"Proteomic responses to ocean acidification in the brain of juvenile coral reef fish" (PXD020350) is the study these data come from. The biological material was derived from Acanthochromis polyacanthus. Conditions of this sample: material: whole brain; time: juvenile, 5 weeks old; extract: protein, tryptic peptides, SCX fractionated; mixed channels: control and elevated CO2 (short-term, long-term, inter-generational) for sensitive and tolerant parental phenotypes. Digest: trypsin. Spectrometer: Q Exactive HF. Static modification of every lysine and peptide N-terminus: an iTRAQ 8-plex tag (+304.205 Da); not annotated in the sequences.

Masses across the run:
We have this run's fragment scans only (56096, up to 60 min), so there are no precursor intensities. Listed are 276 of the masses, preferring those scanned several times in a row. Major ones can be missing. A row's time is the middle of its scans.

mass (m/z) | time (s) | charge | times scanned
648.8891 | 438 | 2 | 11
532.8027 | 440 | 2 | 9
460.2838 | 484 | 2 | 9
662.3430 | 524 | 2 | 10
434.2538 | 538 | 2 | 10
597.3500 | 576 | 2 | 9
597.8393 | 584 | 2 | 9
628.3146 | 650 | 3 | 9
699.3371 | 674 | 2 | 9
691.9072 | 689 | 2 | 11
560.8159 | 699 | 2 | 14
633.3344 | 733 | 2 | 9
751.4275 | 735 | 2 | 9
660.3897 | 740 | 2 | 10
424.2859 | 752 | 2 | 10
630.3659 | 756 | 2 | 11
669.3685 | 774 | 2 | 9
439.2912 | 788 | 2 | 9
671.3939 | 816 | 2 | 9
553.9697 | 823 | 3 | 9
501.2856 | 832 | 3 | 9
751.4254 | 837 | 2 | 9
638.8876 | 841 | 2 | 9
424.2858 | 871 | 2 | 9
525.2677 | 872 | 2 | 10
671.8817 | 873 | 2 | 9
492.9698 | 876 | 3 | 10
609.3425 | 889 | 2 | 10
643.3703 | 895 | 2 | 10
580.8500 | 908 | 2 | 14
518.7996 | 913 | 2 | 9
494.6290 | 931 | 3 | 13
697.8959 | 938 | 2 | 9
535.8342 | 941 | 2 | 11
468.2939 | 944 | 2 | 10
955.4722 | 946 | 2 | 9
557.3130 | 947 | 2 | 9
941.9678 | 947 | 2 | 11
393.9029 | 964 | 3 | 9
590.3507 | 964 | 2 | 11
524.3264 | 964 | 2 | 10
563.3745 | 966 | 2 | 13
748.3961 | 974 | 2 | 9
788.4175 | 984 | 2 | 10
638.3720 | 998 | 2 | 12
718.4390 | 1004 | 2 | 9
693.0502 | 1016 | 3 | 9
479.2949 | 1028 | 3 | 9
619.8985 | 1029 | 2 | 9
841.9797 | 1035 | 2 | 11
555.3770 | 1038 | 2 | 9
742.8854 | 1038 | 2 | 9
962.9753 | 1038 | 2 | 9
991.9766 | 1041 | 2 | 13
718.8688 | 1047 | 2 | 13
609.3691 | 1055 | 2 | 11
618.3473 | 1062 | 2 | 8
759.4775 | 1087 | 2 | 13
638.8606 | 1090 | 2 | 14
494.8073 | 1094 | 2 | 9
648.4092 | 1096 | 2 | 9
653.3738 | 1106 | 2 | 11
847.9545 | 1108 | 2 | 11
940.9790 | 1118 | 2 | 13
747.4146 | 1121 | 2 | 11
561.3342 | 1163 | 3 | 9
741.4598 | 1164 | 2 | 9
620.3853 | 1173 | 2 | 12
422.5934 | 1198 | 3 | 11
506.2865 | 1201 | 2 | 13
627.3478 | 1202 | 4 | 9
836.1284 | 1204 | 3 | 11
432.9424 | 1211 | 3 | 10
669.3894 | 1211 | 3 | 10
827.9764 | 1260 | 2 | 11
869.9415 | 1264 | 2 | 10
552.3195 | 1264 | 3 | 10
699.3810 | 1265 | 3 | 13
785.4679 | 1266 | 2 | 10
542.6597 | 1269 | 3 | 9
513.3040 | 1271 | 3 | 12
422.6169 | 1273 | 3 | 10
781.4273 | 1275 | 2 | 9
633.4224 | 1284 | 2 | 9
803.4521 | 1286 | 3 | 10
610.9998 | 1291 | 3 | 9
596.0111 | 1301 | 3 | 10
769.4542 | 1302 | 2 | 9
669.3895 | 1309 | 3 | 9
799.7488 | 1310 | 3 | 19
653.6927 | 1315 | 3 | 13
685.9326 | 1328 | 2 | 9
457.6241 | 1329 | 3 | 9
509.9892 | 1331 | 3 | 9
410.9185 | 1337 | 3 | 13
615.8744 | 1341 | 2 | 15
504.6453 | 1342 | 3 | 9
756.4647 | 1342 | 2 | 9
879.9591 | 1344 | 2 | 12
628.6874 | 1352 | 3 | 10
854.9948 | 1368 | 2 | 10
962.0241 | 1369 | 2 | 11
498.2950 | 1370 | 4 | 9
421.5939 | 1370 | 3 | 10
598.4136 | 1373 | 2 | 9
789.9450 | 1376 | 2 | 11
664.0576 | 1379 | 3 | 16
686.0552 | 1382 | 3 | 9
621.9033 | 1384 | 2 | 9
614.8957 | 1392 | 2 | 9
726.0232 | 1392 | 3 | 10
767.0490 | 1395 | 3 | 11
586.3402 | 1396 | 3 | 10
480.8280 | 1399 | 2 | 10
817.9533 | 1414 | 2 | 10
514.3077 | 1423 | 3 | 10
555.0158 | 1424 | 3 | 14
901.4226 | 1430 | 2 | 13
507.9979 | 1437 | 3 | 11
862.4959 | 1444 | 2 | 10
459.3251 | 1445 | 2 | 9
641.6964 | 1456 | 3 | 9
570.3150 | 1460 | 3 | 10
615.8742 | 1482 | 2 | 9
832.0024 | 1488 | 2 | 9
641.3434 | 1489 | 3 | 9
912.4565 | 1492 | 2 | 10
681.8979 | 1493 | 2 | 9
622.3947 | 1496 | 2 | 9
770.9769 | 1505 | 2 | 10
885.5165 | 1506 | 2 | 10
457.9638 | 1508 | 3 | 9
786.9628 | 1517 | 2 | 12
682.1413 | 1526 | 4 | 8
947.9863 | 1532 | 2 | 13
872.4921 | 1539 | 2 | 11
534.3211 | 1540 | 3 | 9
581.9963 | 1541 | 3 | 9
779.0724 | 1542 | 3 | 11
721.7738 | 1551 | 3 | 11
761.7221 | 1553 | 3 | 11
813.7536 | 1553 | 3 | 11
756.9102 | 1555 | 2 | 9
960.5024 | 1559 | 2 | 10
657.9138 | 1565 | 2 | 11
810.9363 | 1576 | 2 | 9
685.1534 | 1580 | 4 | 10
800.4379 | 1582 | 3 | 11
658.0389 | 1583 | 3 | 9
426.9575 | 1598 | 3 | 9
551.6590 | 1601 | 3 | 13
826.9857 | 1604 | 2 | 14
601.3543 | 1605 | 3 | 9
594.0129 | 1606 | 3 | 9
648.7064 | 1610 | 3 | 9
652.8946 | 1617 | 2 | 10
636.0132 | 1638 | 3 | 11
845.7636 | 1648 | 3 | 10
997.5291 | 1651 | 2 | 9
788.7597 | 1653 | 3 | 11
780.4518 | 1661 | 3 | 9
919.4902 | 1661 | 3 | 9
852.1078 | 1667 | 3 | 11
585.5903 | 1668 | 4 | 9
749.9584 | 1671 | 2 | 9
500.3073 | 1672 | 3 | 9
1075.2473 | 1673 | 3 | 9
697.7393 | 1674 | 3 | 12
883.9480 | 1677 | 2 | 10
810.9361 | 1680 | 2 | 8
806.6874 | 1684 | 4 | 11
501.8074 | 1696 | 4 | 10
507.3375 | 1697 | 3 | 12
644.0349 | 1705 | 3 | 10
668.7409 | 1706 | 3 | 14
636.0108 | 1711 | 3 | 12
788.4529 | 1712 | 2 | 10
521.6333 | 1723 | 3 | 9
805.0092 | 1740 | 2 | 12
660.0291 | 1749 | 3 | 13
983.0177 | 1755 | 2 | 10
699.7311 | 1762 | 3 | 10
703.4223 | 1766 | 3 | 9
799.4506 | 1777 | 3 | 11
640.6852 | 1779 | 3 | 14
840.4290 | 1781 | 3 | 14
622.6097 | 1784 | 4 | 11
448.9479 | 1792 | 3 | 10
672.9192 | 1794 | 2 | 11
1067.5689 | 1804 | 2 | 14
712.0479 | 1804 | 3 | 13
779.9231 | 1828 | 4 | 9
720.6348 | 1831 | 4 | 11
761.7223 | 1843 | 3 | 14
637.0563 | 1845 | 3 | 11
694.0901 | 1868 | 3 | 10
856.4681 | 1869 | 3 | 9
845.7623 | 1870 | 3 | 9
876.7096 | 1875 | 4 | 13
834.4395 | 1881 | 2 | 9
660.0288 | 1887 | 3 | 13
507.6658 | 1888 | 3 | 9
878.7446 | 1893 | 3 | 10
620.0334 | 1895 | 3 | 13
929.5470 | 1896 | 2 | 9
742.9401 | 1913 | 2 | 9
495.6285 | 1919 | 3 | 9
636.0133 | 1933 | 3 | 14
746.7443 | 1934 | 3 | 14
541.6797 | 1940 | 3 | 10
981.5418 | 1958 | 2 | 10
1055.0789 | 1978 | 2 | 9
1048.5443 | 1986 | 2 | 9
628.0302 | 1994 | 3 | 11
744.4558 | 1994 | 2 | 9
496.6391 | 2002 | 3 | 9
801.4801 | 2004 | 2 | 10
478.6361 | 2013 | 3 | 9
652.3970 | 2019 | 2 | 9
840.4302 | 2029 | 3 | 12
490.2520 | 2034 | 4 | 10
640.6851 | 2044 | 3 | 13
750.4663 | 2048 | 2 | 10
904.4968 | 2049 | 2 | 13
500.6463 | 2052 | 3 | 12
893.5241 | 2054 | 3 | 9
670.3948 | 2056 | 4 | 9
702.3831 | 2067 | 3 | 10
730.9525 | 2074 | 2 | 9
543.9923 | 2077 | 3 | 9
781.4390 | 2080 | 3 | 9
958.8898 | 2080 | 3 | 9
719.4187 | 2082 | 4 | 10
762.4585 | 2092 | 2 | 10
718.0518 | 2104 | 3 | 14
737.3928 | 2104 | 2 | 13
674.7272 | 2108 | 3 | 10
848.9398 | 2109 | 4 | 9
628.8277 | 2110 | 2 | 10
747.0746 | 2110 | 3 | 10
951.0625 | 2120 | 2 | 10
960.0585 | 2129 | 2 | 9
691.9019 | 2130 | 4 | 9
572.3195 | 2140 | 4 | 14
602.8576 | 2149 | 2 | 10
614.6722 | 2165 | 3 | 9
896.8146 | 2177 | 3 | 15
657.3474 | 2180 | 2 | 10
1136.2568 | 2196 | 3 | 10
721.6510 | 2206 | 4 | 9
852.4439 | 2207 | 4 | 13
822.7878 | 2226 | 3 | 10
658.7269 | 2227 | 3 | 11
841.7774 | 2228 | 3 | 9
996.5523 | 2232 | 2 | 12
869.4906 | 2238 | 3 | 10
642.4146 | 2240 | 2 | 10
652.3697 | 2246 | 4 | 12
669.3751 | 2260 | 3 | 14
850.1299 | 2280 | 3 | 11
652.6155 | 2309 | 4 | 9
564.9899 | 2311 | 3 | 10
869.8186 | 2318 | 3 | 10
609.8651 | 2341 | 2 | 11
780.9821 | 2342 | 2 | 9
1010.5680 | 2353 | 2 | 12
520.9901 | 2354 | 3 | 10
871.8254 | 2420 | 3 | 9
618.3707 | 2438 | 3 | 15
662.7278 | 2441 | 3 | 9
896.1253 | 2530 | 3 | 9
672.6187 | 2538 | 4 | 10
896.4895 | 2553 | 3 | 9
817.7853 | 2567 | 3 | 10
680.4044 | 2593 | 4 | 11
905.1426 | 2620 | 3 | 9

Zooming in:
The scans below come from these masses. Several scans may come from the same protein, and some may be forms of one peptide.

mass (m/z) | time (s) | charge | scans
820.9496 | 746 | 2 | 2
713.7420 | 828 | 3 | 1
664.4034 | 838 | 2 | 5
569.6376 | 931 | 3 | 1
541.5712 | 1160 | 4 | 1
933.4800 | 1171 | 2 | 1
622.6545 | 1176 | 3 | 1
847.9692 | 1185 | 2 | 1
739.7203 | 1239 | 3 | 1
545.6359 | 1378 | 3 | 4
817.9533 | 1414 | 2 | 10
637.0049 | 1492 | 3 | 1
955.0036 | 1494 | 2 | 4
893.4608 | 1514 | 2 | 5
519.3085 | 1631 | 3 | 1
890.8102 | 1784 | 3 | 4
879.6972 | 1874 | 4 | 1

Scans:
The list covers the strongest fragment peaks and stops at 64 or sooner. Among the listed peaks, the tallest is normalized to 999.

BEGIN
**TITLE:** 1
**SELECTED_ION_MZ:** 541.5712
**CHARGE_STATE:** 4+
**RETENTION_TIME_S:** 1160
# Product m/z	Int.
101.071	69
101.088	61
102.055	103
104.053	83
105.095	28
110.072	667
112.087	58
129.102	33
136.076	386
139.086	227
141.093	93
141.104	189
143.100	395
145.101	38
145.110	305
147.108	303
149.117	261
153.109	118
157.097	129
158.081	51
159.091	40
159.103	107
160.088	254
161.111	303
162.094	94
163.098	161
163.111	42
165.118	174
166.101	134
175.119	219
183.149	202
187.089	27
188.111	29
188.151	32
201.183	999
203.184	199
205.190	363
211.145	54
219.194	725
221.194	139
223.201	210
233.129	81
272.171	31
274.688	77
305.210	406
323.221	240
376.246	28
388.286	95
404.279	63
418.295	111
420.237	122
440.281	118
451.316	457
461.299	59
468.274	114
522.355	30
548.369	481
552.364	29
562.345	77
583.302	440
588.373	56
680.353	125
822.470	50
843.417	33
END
Top candidate: YDPYEKPIPK selected as M+1 (prob. 99%)
Fragment ions: 102.055 = imm(E), 136.076 = imm(Y), 274.688 = y2^2, 305.210 = intact tag, 440.281 = a1, 451.316 = y1, 468.274 = b1, 548.369 = y2, 583.302 = b2, 680.353 = b3, 843.417 = b4

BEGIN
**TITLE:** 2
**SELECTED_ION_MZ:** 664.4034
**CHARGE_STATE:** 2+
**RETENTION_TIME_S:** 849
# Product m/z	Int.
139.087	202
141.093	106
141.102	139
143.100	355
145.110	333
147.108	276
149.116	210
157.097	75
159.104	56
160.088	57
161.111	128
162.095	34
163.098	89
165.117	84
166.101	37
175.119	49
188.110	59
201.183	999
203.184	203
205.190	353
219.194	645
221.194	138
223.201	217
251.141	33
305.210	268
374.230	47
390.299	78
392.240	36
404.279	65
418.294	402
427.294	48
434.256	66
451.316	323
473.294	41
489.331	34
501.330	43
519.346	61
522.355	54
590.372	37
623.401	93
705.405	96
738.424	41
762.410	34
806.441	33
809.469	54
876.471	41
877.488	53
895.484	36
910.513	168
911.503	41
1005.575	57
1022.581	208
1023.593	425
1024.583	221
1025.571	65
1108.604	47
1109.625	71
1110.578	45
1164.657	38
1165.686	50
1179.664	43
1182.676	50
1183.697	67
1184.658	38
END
Top candidate: LTADTAK (prob. 99%)
Fragment ions: 305.210 = intact tag, 390.299 = a1, 418.294 = b1, 451.316 = y1, 501.330 = b2-18, 519.346 = b2, 522.355 = y2, 590.372 = b3, 623.401 = y3, 705.405 = b4, 738.424 = y4, 806.441 = b5, 809.469 = y5, 877.488 = b6, 910.513 = y6

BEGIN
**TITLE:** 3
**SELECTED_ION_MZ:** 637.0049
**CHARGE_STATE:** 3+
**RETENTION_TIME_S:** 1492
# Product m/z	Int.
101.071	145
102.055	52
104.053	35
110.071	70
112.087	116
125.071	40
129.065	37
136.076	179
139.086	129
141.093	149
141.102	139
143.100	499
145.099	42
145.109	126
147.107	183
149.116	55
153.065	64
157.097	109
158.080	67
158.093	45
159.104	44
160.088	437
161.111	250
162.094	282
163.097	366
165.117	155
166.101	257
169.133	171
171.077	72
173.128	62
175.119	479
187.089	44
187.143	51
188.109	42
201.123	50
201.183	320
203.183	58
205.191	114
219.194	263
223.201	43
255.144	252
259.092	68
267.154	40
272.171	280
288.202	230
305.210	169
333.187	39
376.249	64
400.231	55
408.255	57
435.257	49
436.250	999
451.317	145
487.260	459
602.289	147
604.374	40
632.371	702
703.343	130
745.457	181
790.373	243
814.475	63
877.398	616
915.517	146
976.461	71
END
Top candidate: MPVLSTVSSTDSQPR (prob. 99%)
Fragment ions: 101.071 = imm(Q), 104.053 = imm(M), 112.087 = imm(R-17), 158.093 = y1-17, 173.128 = internal LS-28, 175.119 = y1, 201.123 = internal LS, 255.144 = y2-17, 272.171 = y2, 305.210 = intact tag, 400.231 = y3, 408.255 = a1, 436.250 = b1, 487.260 = y4, 602.289 = y5, 604.374 = a3, 632.371 = b3, 703.343 = y6, 745.457 = b4, 790.373 = y7, 814.475 = b5-18, 877.398 = y8, 915.517 = b6-18, 976.461 = y9

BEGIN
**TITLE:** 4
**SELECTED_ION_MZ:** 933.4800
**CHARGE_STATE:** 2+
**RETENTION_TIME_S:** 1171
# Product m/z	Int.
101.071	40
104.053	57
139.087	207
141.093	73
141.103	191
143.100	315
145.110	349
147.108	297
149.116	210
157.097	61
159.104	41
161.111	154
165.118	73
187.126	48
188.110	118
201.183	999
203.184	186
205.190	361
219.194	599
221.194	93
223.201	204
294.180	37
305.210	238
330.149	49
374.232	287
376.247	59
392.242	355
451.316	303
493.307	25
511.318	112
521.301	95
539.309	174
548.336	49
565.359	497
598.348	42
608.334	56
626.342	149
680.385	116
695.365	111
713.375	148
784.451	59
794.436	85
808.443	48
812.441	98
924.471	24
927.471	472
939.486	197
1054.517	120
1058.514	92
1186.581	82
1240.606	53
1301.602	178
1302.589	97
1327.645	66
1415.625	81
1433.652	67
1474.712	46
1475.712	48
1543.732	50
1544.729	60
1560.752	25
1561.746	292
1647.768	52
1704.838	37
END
Top candidate: SFSSVDMQDNK (prob. 99%)
Fragment ions: 101.071 = imm(Q), 104.053 = imm(M), 305.210 = intact tag, 392.242 = b1, 451.316 = y1, 511.318 = a2, 521.301 = b2-18, 539.309 = b2, 548.336 = y2-17, 565.359 = y2, 598.348 = a3, 608.334 = b3-18, 626.342 = b3, 680.385 = y3, 695.365 = b4-18, 713.375 = b4, 784.451 = a5, 794.436 = b5-18, 808.443 = y4, 812.441 = b5, 924.471 = parent-18^2, 927.471 = b6, 939.486 = y5, 1054.517 = y6, 1058.514 = b7, 1186.581 = b8, 1240.606 = y8, 1301.602 = b9, 1327.645 = y9, 1415.625 = b10, 1474.712 = y10, 1475.712 = y10 M+1

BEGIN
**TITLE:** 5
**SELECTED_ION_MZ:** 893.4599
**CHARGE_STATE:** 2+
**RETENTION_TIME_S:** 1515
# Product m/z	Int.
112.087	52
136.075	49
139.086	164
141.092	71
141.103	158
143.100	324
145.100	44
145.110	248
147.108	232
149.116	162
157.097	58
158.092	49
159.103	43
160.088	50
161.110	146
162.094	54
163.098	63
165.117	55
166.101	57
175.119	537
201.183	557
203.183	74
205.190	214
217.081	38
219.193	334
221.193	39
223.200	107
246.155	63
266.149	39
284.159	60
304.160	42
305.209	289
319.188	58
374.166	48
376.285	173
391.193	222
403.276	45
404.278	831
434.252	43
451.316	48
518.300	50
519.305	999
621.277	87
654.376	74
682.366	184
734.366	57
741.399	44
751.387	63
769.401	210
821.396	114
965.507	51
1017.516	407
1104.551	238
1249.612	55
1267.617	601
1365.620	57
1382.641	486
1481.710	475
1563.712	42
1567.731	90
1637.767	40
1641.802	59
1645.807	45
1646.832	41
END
Top candidate: VDYSPVSLTESER (prob. 99%)
Fragment ions: 112.087 = imm(R-17), 136.075 = imm(Y), 158.092 = y1-17, 175.119 = y1, 217.081 = internal ES, 266.149 = internal SPV-18, 284.159 = internal SPV, 304.160 = y2, 305.209 = intact tag, 374.166 = y3-17, 376.285 = a1, 391.193 = y3, 404.278 = b1, 519.305 = b2, 621.277 = y5, 654.376 = a3, 682.366 = b3, 734.366 = y6, 751.387 = b4-18, 769.401 = b4, 821.396 = y7, 965.507 = b6, 1017.516 = y9, 1104.551 = y10, 1249.612 = y11-18, 1267.617 = y11, 1365.620 = y12-17, 1382.641 = y12

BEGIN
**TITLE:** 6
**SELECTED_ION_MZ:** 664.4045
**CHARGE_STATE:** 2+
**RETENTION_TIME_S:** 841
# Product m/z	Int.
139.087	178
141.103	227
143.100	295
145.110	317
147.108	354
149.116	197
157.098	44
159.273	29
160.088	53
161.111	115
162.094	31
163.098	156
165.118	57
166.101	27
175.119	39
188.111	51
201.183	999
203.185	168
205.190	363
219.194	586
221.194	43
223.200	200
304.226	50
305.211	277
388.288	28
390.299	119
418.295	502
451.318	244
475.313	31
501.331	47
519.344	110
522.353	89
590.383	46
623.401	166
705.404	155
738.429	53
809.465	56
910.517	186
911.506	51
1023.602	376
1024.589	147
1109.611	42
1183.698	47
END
The same precursor as scan 2 and at about the same time. Shared peaks include that scan's b3, b4, y1, y2, y3, y4, y5 and y6.
Top candidate: LTADTAK (prob. 99%)
Fragment ions: 305.211 = intact tag, 390.299 = a1, 418.295 = b1, 451.318 = y1, 501.331 = b2-18, 519.344 = b2, 522.353 = y2, 590.383 = b3, 623.401 = y3, 705.404 = b4, 738.429 = y4, 809.465 = y5, 910.517 = y6

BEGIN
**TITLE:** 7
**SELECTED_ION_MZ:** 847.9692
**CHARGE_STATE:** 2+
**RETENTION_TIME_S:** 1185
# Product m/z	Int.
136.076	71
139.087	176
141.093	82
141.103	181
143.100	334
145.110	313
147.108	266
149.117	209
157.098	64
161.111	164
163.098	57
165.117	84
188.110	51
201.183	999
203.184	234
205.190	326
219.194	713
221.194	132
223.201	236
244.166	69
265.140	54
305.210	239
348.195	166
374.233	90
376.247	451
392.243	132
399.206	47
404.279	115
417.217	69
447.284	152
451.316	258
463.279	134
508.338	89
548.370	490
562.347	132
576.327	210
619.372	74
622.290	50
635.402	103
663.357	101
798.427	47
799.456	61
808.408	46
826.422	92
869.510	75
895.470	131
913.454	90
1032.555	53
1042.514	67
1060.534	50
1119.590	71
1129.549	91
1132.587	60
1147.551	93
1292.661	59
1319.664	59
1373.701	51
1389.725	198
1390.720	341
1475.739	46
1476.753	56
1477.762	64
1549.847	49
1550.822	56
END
Top candidate: AAESYSFSPK (prob. 90%)
Fragment ions: 136.076 = imm(Y), 305.210 = intact tag, 376.247 = b1, 447.284 = b2, 451.316 = y1, 548.370 = y2, 576.327 = b3, 635.402 = y3, 663.357 = b4, 798.427 = a5, 808.408 = b5-18, 826.422 = b5, 869.510 = y5, 913.454 = b6, 1032.555 = y6, 1042.514 = b7-18, 1060.534 = b7, 1119.590 = y7, 1129.549 = b8-18, 1147.551 = b8, 1319.664 = y9
Likely co-fragmented peptide: SAVGFEYQGK [z=2] - 463.279 = b2, 508.338 = y2, 562.347 = b3, 619.372 = b4, 799.456 = y4, 1132.587 = y7

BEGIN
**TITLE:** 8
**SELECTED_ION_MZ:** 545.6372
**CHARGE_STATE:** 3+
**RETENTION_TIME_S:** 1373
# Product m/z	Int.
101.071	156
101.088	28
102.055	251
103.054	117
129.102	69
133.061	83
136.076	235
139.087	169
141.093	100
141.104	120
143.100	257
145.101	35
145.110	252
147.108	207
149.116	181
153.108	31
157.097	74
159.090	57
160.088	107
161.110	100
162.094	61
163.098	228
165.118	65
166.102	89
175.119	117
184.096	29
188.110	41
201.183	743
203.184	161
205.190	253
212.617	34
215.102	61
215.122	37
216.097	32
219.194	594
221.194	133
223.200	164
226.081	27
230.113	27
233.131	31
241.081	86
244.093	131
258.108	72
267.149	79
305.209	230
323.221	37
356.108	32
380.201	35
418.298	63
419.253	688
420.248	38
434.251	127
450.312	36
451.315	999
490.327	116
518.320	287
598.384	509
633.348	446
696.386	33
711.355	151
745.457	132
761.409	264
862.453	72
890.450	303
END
Top candidate: NVDQEFFK (prob. 99%)
Fragment ions: 101.071 = imm(Q), 102.055 = imm(E), 305.209 = intact tag, 419.253 = b1, 451.315 = y1, 490.327 = a2, 518.320 = b2, 598.384 = y2, 633.348 = b3, 745.457 = y3, 761.409 = b4, 862.453 = a5, 890.450 = b5

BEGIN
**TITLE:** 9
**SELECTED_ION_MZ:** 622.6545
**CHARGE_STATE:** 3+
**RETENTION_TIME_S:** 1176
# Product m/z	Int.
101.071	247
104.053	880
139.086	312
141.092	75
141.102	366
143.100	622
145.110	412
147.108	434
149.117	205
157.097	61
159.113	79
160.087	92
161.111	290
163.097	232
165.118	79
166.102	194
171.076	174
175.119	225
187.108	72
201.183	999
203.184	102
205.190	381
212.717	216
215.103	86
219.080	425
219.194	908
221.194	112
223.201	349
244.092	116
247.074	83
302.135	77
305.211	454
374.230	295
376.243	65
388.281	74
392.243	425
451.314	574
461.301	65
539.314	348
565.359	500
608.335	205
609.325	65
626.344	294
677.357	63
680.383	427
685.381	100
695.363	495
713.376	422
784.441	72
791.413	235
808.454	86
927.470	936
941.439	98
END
The same neutral mass as scan 4, at another charge and at about the same time. The peaks in common include scan 4's b2, b3, b4, b6, y1, y2, y3 and y4.
Top candidate: SFSSVDMQDNK (prob. 99%)
Fragment ions: 101.071 = imm(Q), 104.053 = imm(M), 302.135 = internal SVD, 305.211 = intact tag, 392.243 = b1, 451.314 = y1, 539.314 = b2, 565.359 = y2, 608.335 = b3-18, 626.344 = b3, 680.383 = y3, 685.381 = a4, 695.363 = b4-18, 713.376 = b4, 791.413 = y4-17, 808.454 = y4, 927.470 = b6

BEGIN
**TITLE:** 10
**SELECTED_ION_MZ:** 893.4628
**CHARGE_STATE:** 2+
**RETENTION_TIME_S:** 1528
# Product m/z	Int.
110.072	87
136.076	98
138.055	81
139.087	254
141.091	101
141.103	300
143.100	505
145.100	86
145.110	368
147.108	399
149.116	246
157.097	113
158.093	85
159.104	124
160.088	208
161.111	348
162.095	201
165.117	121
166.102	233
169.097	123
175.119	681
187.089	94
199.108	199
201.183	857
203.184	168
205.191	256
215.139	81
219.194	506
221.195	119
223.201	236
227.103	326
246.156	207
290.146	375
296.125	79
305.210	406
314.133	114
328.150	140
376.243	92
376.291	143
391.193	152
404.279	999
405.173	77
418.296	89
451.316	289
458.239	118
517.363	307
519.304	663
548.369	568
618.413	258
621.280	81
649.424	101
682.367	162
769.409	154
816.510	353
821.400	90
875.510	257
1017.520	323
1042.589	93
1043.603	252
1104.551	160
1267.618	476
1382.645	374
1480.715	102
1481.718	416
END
Same precursor as scan 5 and at about the same time. The peaks in common include that scan's y1, y3, y5, y7, y9, y10, y11 and y12.
Top candidate: VDYSPVSLTESER (prob. 99%)
Fragment ions: 136.076 = imm(Y), 158.093 = y1-17, 175.119 = y1, 305.210 = intact tag, 376.291 = a1, 391.193 = y3, 404.279 = b1, 519.304 = b2, 621.280 = y5, 682.367 = b3, 769.409 = b4, 821.400 = y7, 1017.520 = y9, 1104.551 = y10, 1267.618 = y11, 1382.645 = y12

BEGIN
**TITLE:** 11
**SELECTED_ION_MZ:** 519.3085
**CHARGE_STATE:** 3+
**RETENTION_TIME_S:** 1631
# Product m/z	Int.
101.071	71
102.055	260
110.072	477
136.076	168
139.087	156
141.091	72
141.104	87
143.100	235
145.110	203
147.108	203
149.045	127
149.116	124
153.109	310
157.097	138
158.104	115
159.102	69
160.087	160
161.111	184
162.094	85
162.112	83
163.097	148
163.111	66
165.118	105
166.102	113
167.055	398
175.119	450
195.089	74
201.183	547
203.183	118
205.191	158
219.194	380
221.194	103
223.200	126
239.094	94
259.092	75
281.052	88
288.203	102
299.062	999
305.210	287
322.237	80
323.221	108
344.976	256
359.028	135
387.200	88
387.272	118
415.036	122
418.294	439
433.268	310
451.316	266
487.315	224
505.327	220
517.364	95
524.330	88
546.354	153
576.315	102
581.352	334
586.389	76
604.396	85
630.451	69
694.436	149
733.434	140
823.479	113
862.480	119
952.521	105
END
Top candidate: ISVEELGHVLR (prob. 99%)
Fragment ions: 102.055 = imm(E), 110.072 = imm(H), 175.119 = y1, 288.203 = y2, 305.210 = intact tag, 387.272 = y3, 418.294 = b1, 487.315 = b2-18, 505.327 = b2, 524.330 = y4, 576.315 = b8-18^2, 581.352 = y5, 586.389 = b3-18, 604.396 = b3, 694.436 = y6, 733.434 = b4, 823.479 = y7, 862.480 = b5, 952.521 = y8

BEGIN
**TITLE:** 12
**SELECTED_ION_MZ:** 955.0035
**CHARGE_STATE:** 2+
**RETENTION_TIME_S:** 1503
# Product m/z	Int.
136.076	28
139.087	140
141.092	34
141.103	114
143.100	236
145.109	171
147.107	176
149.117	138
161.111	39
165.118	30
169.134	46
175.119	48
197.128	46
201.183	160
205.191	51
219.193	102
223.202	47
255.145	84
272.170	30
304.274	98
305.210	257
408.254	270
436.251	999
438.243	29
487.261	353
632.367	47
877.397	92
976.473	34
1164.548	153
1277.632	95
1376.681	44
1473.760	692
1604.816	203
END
Same neutral mass as scan 3, at another charge and at about the same time. Recurring here: scan 3's b1, b3, y1, y2, y4, y8 and y9.
Top candidate: MPVLSTVSSTDSQPR (prob. 99%)
Fragment ions: 169.134 = internal PV-28, 175.119 = y1, 197.128 = internal PV, 255.145 = y2-17, 272.170 = y2, 305.210 = intact tag, 408.254 = a1, 436.251 = b1, 487.261 = y4, 632.367 = b3, 877.397 = y8, 976.473 = y9, 1164.548 = y11, 1277.632 = y12, 1376.681 = y13, 1473.760 = y14

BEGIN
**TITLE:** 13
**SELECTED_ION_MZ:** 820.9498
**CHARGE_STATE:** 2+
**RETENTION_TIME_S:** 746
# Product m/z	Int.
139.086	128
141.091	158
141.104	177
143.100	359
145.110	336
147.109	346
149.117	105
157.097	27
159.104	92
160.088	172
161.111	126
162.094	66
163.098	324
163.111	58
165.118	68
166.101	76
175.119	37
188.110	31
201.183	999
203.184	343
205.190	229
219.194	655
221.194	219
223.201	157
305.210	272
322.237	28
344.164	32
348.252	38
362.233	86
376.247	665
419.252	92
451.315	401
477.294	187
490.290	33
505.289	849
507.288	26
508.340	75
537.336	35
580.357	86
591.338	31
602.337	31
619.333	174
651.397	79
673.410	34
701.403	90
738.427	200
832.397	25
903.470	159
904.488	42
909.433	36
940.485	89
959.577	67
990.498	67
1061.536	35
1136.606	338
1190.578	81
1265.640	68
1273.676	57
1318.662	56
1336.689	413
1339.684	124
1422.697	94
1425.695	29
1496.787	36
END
Top candidate: AEPVSDSAEK (prob. 99%)
Fragment ions: 305.210 = intact tag, 348.252 = a1, 376.247 = b1, 451.315 = y1, 477.294 = a2, 505.289 = b2, 580.357 = y2, 602.337 = b3, 651.397 = y3, 673.410 = a4, 701.403 = b4, 738.427 = y4, 903.470 = b6, 940.485 = y6, 990.498 = b7, 1061.536 = b8, 1136.606 = y8, 1190.578 = b9, 1265.640 = y9

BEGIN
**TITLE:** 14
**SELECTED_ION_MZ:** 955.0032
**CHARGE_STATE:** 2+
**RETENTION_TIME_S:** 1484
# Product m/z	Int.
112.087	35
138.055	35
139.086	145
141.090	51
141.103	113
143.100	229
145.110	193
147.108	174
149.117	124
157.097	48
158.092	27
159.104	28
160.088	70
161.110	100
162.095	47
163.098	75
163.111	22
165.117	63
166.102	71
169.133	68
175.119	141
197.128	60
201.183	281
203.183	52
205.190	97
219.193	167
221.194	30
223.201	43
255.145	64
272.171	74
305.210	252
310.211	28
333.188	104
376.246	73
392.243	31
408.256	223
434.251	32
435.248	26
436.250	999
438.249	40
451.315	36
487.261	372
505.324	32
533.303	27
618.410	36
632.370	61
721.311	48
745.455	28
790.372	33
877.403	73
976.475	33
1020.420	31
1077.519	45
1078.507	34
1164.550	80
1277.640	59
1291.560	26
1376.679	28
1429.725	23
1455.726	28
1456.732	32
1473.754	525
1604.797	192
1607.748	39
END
The same precursor as scan 12 and at about the same time. Recurring here: that scan's y2, y4, y8, y9, y11, y12, y13 and y14.
Top candidate: MPVLSTVSSTDSQPR (prob. 99%)
Fragment ions: 112.087 = imm(R-17), 158.092 = y1-17, 169.133 = internal PV-28, 175.119 = y1, 197.128 = internal PV, 255.145 = y2-17, 272.171 = y2, 310.211 = internal PVL, 408.256 = a1, 436.250 = b1, 487.261 = y4, 533.303 = b2, 632.370 = b3, 745.455 = b4, 790.372 = y7, 877.403 = y8, 976.475 = y9, 1077.519 = y10, 1164.550 = y11, 1277.640 = y12, 1376.679 = y13, 1455.726 = y14-18, 1456.732 = y14-17, 1473.754 = y14

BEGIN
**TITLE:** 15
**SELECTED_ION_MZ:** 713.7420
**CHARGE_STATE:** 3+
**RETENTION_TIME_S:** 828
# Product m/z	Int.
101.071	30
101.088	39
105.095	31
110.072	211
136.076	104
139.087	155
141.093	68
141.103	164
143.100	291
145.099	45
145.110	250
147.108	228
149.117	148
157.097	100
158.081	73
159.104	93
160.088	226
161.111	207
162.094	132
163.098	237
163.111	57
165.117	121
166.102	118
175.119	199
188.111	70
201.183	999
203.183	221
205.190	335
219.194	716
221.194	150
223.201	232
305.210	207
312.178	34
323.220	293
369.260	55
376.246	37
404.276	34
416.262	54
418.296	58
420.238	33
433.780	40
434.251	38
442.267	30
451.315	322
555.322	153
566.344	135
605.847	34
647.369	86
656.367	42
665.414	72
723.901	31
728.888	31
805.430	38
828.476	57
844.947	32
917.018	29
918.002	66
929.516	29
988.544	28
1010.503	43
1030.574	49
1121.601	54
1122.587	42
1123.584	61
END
Top candidate: KEGADTTYVDK (prob. 90%)
Fragment ions: 136.076 = imm(Y), 305.210 = intact tag, 369.260 = b1^2, 433.780 = b2^2, 451.315 = y1, 555.322 = b5^2, 566.344 = y2, 605.847 = b6^2, 647.369 = b7-18^2, 656.367 = b7^2, 665.414 = y3, 728.888 = b8-18^2, 828.476 = y4, 844.947 = b10^2, 929.516 = y5, 1030.574 = y6

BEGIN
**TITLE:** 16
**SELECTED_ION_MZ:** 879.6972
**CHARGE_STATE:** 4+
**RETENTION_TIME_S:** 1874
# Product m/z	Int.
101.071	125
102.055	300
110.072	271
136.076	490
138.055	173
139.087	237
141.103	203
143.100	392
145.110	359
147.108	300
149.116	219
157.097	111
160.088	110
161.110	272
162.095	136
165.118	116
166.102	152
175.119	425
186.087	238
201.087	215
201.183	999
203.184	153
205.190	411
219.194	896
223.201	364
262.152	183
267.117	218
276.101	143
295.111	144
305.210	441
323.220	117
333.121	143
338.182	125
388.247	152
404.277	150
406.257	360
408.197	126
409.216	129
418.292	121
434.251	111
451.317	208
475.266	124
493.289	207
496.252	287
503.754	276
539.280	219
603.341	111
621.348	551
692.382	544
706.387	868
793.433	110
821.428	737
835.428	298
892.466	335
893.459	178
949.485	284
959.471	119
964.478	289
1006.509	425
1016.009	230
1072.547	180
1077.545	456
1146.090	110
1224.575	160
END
Top candidate: TSQAEAGGAM(+15.99)FLLDDQYKEEPLSFSR selected as M+1 (prob. 99%)
Fragment ions: 101.071 = imm(Q), 102.055 = imm(E), 136.076 = imm(Y), 175.119 = y1, 186.087 = internal AGG, 201.087 = internal AE, 262.152 = y2, 267.117 = internal M(+15.99)F-28, 276.101 = internal GAM(+15.99), 295.111 = internal M(+15.99)F, 305.210 = intact tag, 333.121 = internal GGAM(+15.99), 406.257 = b1, 408.197 = internal M(+15.99)FL, 409.216 = y3, 493.289 = b2, 496.252 = y4, 603.341 = b3-18, 621.348 = b3, 692.382 = b4, 706.387 = y6, 793.433 = a5, 821.428 = b5, 835.428 = y7, 892.466 = b6, 893.459 = y12-17^2, 949.485 = b7, 959.471 = y13^2, 964.478 = y8, 1006.509 = b8, 1016.009 = y14^2, 1072.547 = y15^2, 1077.545 = b9, 1146.090 = y16^2, 1224.575 = b10

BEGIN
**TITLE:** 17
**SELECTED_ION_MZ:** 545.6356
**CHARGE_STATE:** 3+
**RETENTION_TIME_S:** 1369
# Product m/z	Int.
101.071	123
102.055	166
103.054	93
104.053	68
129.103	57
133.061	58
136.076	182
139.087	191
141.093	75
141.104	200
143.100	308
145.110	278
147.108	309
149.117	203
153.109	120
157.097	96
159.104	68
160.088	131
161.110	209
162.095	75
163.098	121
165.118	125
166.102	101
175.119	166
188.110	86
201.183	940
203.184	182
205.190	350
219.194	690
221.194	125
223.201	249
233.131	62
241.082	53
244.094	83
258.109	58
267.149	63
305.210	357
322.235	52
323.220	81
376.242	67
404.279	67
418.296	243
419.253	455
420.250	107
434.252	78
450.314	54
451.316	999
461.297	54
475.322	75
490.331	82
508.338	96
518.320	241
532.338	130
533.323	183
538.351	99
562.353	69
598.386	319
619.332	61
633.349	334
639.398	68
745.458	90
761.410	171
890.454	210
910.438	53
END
Same precursor as scan 8 and at about the same time. Recurring here: that scan's b1, b2, b3, b4, b5, y1, y2 and y3.
Top candidate: NVDQEFFK (prob. 99%)
Fragment ions: 101.071 = imm(Q), 102.055 = imm(E), 305.210 = intact tag, 419.253 = b1, 451.316 = y1, 490.331 = a2, 518.320 = b2, 598.386 = y2, 633.349 = b3, 745.458 = y3, 761.410 = b4, 890.454 = b5

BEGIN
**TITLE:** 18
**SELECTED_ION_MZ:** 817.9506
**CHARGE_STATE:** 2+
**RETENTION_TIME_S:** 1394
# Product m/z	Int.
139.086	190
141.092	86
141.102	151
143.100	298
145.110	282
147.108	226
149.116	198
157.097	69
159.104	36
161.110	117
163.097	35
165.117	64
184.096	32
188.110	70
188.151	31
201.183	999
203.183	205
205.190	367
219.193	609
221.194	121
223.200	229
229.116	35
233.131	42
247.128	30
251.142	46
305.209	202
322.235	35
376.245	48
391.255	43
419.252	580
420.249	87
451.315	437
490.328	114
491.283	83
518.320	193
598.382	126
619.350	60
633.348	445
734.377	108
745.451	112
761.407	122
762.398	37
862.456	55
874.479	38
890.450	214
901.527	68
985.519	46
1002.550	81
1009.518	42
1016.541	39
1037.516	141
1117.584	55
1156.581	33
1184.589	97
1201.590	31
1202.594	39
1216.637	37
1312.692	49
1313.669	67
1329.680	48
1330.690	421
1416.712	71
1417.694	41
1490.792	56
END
Same neutral mass as scan 17, in a different charge state and at about the same time. The peaks in common include that scan's b1, b2, b3, b4, b5, y1, y2 and y3.
Top candidate: NVDQEFFK (prob. 99%)
Fragment ions: 305.209 = intact tag, 391.255 = a1, 419.252 = b1, 451.315 = y1, 490.328 = a2, 518.320 = b2, 598.382 = y2, 633.348 = b3, 745.451 = y3, 761.407 = b4, 862.456 = a5, 890.450 = b5, 985.519 = y5-17, 1002.550 = y5, 1009.518 = a6, 1037.516 = b6, 1117.584 = y6, 1156.581 = a7, 1184.589 = b7, 1216.637 = y7

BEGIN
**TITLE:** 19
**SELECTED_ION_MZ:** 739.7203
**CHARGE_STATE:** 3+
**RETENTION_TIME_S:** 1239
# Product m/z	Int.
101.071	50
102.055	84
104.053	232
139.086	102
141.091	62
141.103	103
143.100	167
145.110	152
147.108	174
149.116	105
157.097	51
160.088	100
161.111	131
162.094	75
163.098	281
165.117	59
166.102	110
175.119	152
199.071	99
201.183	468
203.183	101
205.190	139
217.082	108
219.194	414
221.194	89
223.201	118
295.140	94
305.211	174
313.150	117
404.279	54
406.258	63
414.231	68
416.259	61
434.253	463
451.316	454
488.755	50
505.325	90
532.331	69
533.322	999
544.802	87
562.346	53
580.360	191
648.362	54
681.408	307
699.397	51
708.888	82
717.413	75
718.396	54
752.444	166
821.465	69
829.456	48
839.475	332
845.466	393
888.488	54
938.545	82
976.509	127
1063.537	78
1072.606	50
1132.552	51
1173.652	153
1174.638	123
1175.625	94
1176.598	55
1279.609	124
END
Top candidate: EVPSQMSSEVSATEK (prob. 99%)
Fragment ions: 101.071 = imm(Q), 102.055 = imm(E), 104.053 = imm(M), 199.071 = internal SE-18, 217.082 = internal SE, 295.140 = internal PSQ-18, 305.211 = intact tag, 313.150 = internal PSQ, 406.258 = a1, 434.253 = b1, 451.316 = y1, 505.325 = a2, 533.322 = b2, 562.346 = y2-18, 580.360 = y2, 681.408 = y3, 699.397 = b4-18, 717.413 = b4, 752.444 = y4, 821.465 = y5-18, 839.475 = y5, 845.466 = b5, 938.545 = y6, 976.509 = b6, 1063.537 = b7, 1132.552 = b8-18, 1279.609 = b9

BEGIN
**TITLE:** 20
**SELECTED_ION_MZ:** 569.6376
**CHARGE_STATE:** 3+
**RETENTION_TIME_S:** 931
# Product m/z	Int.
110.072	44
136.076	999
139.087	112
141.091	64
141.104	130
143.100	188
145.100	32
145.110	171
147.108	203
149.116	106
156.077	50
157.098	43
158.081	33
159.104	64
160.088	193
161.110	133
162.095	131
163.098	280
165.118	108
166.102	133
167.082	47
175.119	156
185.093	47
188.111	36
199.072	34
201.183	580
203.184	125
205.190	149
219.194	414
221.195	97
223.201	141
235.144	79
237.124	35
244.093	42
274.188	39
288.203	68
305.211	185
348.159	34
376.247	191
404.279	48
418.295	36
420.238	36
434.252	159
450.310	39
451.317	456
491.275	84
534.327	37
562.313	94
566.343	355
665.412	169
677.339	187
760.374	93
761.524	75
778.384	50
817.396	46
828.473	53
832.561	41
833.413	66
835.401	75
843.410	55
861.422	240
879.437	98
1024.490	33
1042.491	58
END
Against scan 15, the neutral mass is about 432.31 Da lighter. Recurring here: scan 15's y1, y2, y3 and y4.
Top candidate: EGADTTYVDK (prob. 99%)
Fragment ions: 136.076 = imm(Y), 244.093 = internal GAD, 305.211 = intact tag, 434.252 = b1, 451.317 = y1, 491.275 = b2, 562.313 = b3, 566.343 = y2, 665.412 = y3, 677.339 = b4, 760.374 = b5-18, 778.384 = b5, 828.473 = y4, 861.422 = b6-18, 879.437 = b6, 1024.490 = b7-18, 1042.491 = b7

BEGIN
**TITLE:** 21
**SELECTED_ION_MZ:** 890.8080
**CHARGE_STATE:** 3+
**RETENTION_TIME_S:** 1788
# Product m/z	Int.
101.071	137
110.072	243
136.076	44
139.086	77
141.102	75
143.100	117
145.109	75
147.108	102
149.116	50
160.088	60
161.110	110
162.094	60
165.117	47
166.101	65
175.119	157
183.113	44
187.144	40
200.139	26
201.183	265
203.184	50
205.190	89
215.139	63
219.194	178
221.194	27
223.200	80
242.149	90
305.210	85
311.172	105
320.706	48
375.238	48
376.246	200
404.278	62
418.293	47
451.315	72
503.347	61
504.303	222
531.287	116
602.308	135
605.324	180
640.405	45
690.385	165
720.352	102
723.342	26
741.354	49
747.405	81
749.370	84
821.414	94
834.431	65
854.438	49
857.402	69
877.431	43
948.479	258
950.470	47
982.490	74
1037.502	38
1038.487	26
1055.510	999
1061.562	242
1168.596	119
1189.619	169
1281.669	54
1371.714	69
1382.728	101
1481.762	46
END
Top candidate: AQWGSNLQVTLIPTHDTEVTR (prob. 99%)
Fragment ions: 101.071 = imm(Q), 110.072 = imm(H), 175.119 = y1, 187.144 = internal TL-28, 215.139 = internal TL, 242.149 = internal LQ, 305.210 = intact tag, 375.238 = y3, 376.246 = b1, 504.303 = b2, 605.324 = y5, 690.385 = b3, 720.352 = y6, 747.405 = b4, 834.431 = b5, 857.402 = y7, 948.479 = b6, 982.490 = y18-17^2, 1037.502 = y9-18, 1038.487 = y9-17, 1055.510 = y9, 1061.562 = b7, 1168.596 = y10, 1189.619 = b8, 1281.669 = y11, 1371.714 = b10-18, 1382.728 = y12, 1481.762 = y13

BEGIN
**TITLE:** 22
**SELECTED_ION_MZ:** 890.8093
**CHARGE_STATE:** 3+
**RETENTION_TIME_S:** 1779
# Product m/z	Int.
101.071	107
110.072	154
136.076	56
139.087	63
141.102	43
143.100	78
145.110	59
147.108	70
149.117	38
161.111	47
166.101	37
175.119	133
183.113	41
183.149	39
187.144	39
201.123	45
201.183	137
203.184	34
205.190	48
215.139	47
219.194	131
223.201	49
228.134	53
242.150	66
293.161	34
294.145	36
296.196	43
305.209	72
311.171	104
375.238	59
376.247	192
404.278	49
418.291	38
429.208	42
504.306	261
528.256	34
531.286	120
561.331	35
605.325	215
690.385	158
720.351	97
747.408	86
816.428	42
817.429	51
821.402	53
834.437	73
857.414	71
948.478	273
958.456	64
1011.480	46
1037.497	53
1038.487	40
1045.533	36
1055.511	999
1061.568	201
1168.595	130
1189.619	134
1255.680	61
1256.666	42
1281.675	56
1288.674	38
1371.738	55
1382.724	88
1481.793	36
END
The same precursor as scan 21 and at about the same time. Recurring here: that scan's y5, y6, y7, y9, y10, y11, y12 and y13.
Top candidate: AQWGSNLQVTLIPTHDTEVTR (prob. 99%)
Fragment ions: 101.071 = imm(Q), 110.072 = imm(H), 175.119 = y1, 183.113 = internal VT-18, 187.144 = internal TL-28, 201.123 = internal VT, 215.139 = internal TL, 228.134 = internal NL, 242.150 = internal LQ, 305.209 = intact tag, 375.238 = y3, 376.247 = b1, 429.208 = y7^2, 504.306 = b2, 528.256 = y9^2, 605.325 = y5, 690.385 = b3, 720.351 = y6, 747.408 = b4, 816.428 = b5-18, 834.437 = b5, 857.414 = y7, 948.478 = b6, 958.456 = y8, 1037.497 = y9-18, 1038.487 = y9-17, 1055.511 = y9, 1061.568 = b7, 1168.595 = y10, 1189.619 = b8, 1281.675 = y11, 1288.674 = b9, 1371.738 = b10-18, 1382.724 = y12, 1481.793 = y13

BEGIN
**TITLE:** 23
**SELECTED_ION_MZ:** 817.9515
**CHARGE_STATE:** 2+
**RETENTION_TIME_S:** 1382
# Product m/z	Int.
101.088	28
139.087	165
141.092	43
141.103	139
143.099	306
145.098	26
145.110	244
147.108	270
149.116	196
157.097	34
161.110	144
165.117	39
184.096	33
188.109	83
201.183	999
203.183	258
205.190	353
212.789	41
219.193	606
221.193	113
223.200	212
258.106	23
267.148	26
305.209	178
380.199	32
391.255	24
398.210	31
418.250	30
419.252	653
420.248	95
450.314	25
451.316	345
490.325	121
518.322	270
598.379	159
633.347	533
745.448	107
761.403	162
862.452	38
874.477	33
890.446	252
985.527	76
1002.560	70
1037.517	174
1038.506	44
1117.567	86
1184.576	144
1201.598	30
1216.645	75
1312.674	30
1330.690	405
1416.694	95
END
The same neutral mass as scan 8, at another charge and at about the same time. The peaks in common include scan 8's b1, b2, b3, b4, b5, y1, y2 and y3.
Top candidate: NVDQEFFK (prob. 99%)
Fragment ions: 305.209 = intact tag, 391.255 = a1, 419.252 = b1, 451.316 = y1, 490.325 = a2, 518.322 = b2, 598.379 = y2, 633.347 = b3, 745.448 = y3, 761.403 = b4, 862.452 = a5, 890.446 = b5, 985.527 = y5-17, 1002.560 = y5, 1037.517 = b6, 1117.567 = y6, 1184.576 = b7, 1216.645 = y7

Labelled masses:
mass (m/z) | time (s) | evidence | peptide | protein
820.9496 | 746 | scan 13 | AEPVSDSAEK | Microtubule-associated protein 1Ab (A0A3Q1EYE7)
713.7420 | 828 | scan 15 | KEGADTTYVDK | Microtubule-associated protein 1Ab (A0A3Q1EYE7)
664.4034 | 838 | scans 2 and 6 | LTADTAK | Microtubule-associated protein 1Ab (A0A3Q1EYE7)
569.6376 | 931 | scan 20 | EGADTTYVDK | Microtubule-associated protein 1Ab (A0A3Q1EYE7)
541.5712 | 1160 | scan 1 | YDPYEKPIPK selected as M+1 | Microtubule-associated protein 1Ab (A0A3Q1EYE7)
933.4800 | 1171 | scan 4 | SFSSVDMQDNK | Microtubule-associated protein 1Ab (A0A3Q1EYE7)
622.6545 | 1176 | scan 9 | SFSSVDMQDNK | Microtubule-associated protein 1Ab (A0A3Q1EYE7)
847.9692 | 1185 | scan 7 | AAESYSFSPK | Microtubule-associated protein 1Ab (A0A3Q1EYE7)
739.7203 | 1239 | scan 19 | EVPSQMSSEVSATEK | Microtubule-associated protein 1Ab (A0A3Q1EYE7)
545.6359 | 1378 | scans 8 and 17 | NVDQEFFK | Microtubule-associated protein 1Ab (A0A3Q1EYE7)
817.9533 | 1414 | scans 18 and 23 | NVDQEFFK | Microtubule-associated protein 1Ab (A0A3Q1EYE7)
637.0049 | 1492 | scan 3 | MPVLSTVSSTDSQPR | Microtubule-associated protein 1Ab (A0A3Q1EYE7)
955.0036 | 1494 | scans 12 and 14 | MPVLSTVSSTDSQPR | Microtubule-associated protein 1Ab (A0A3Q1EYE7)
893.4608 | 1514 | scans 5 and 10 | VDYSPVSLTESER | Microtubule-associated protein 1Ab (A0A3Q1EYE7)
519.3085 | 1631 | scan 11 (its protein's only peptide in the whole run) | ISVEELGHVLR | Queuosine 5'-phosphate N-glycosylase/hydrolase (A0A3Q1GAA5) (rests on one peptide)
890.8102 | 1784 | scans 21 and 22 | AQWGSNLQVTLIPTHDTEVTR | Microtubule-associated protein 1Ab (A0A3Q1EYE7)
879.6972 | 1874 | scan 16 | TSQAEAGGAM(+15.99)FLLDDQYKEEPLSFSR selected as M+1 | Microtubule-associated protein 1Ab (A0A3Q1EYE7)

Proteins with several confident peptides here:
- Scans 1, 2, 3, 4, 5, 6, 7, 8, 9, 10, 12, 13, 14, 15, 16, 17, 18, 19, 20, 21, 22 and 23: 13 peptides of Microtubule-associated protein 1Ab (A0A3Q1EYE7). These scans cover residues 2394-2418, 2440-2454, 2498-2504, 2533-2542, 2572-2610, 2636-2657, 2661-2670, 3973-3980 and 4012-4032 of its 4070 residues.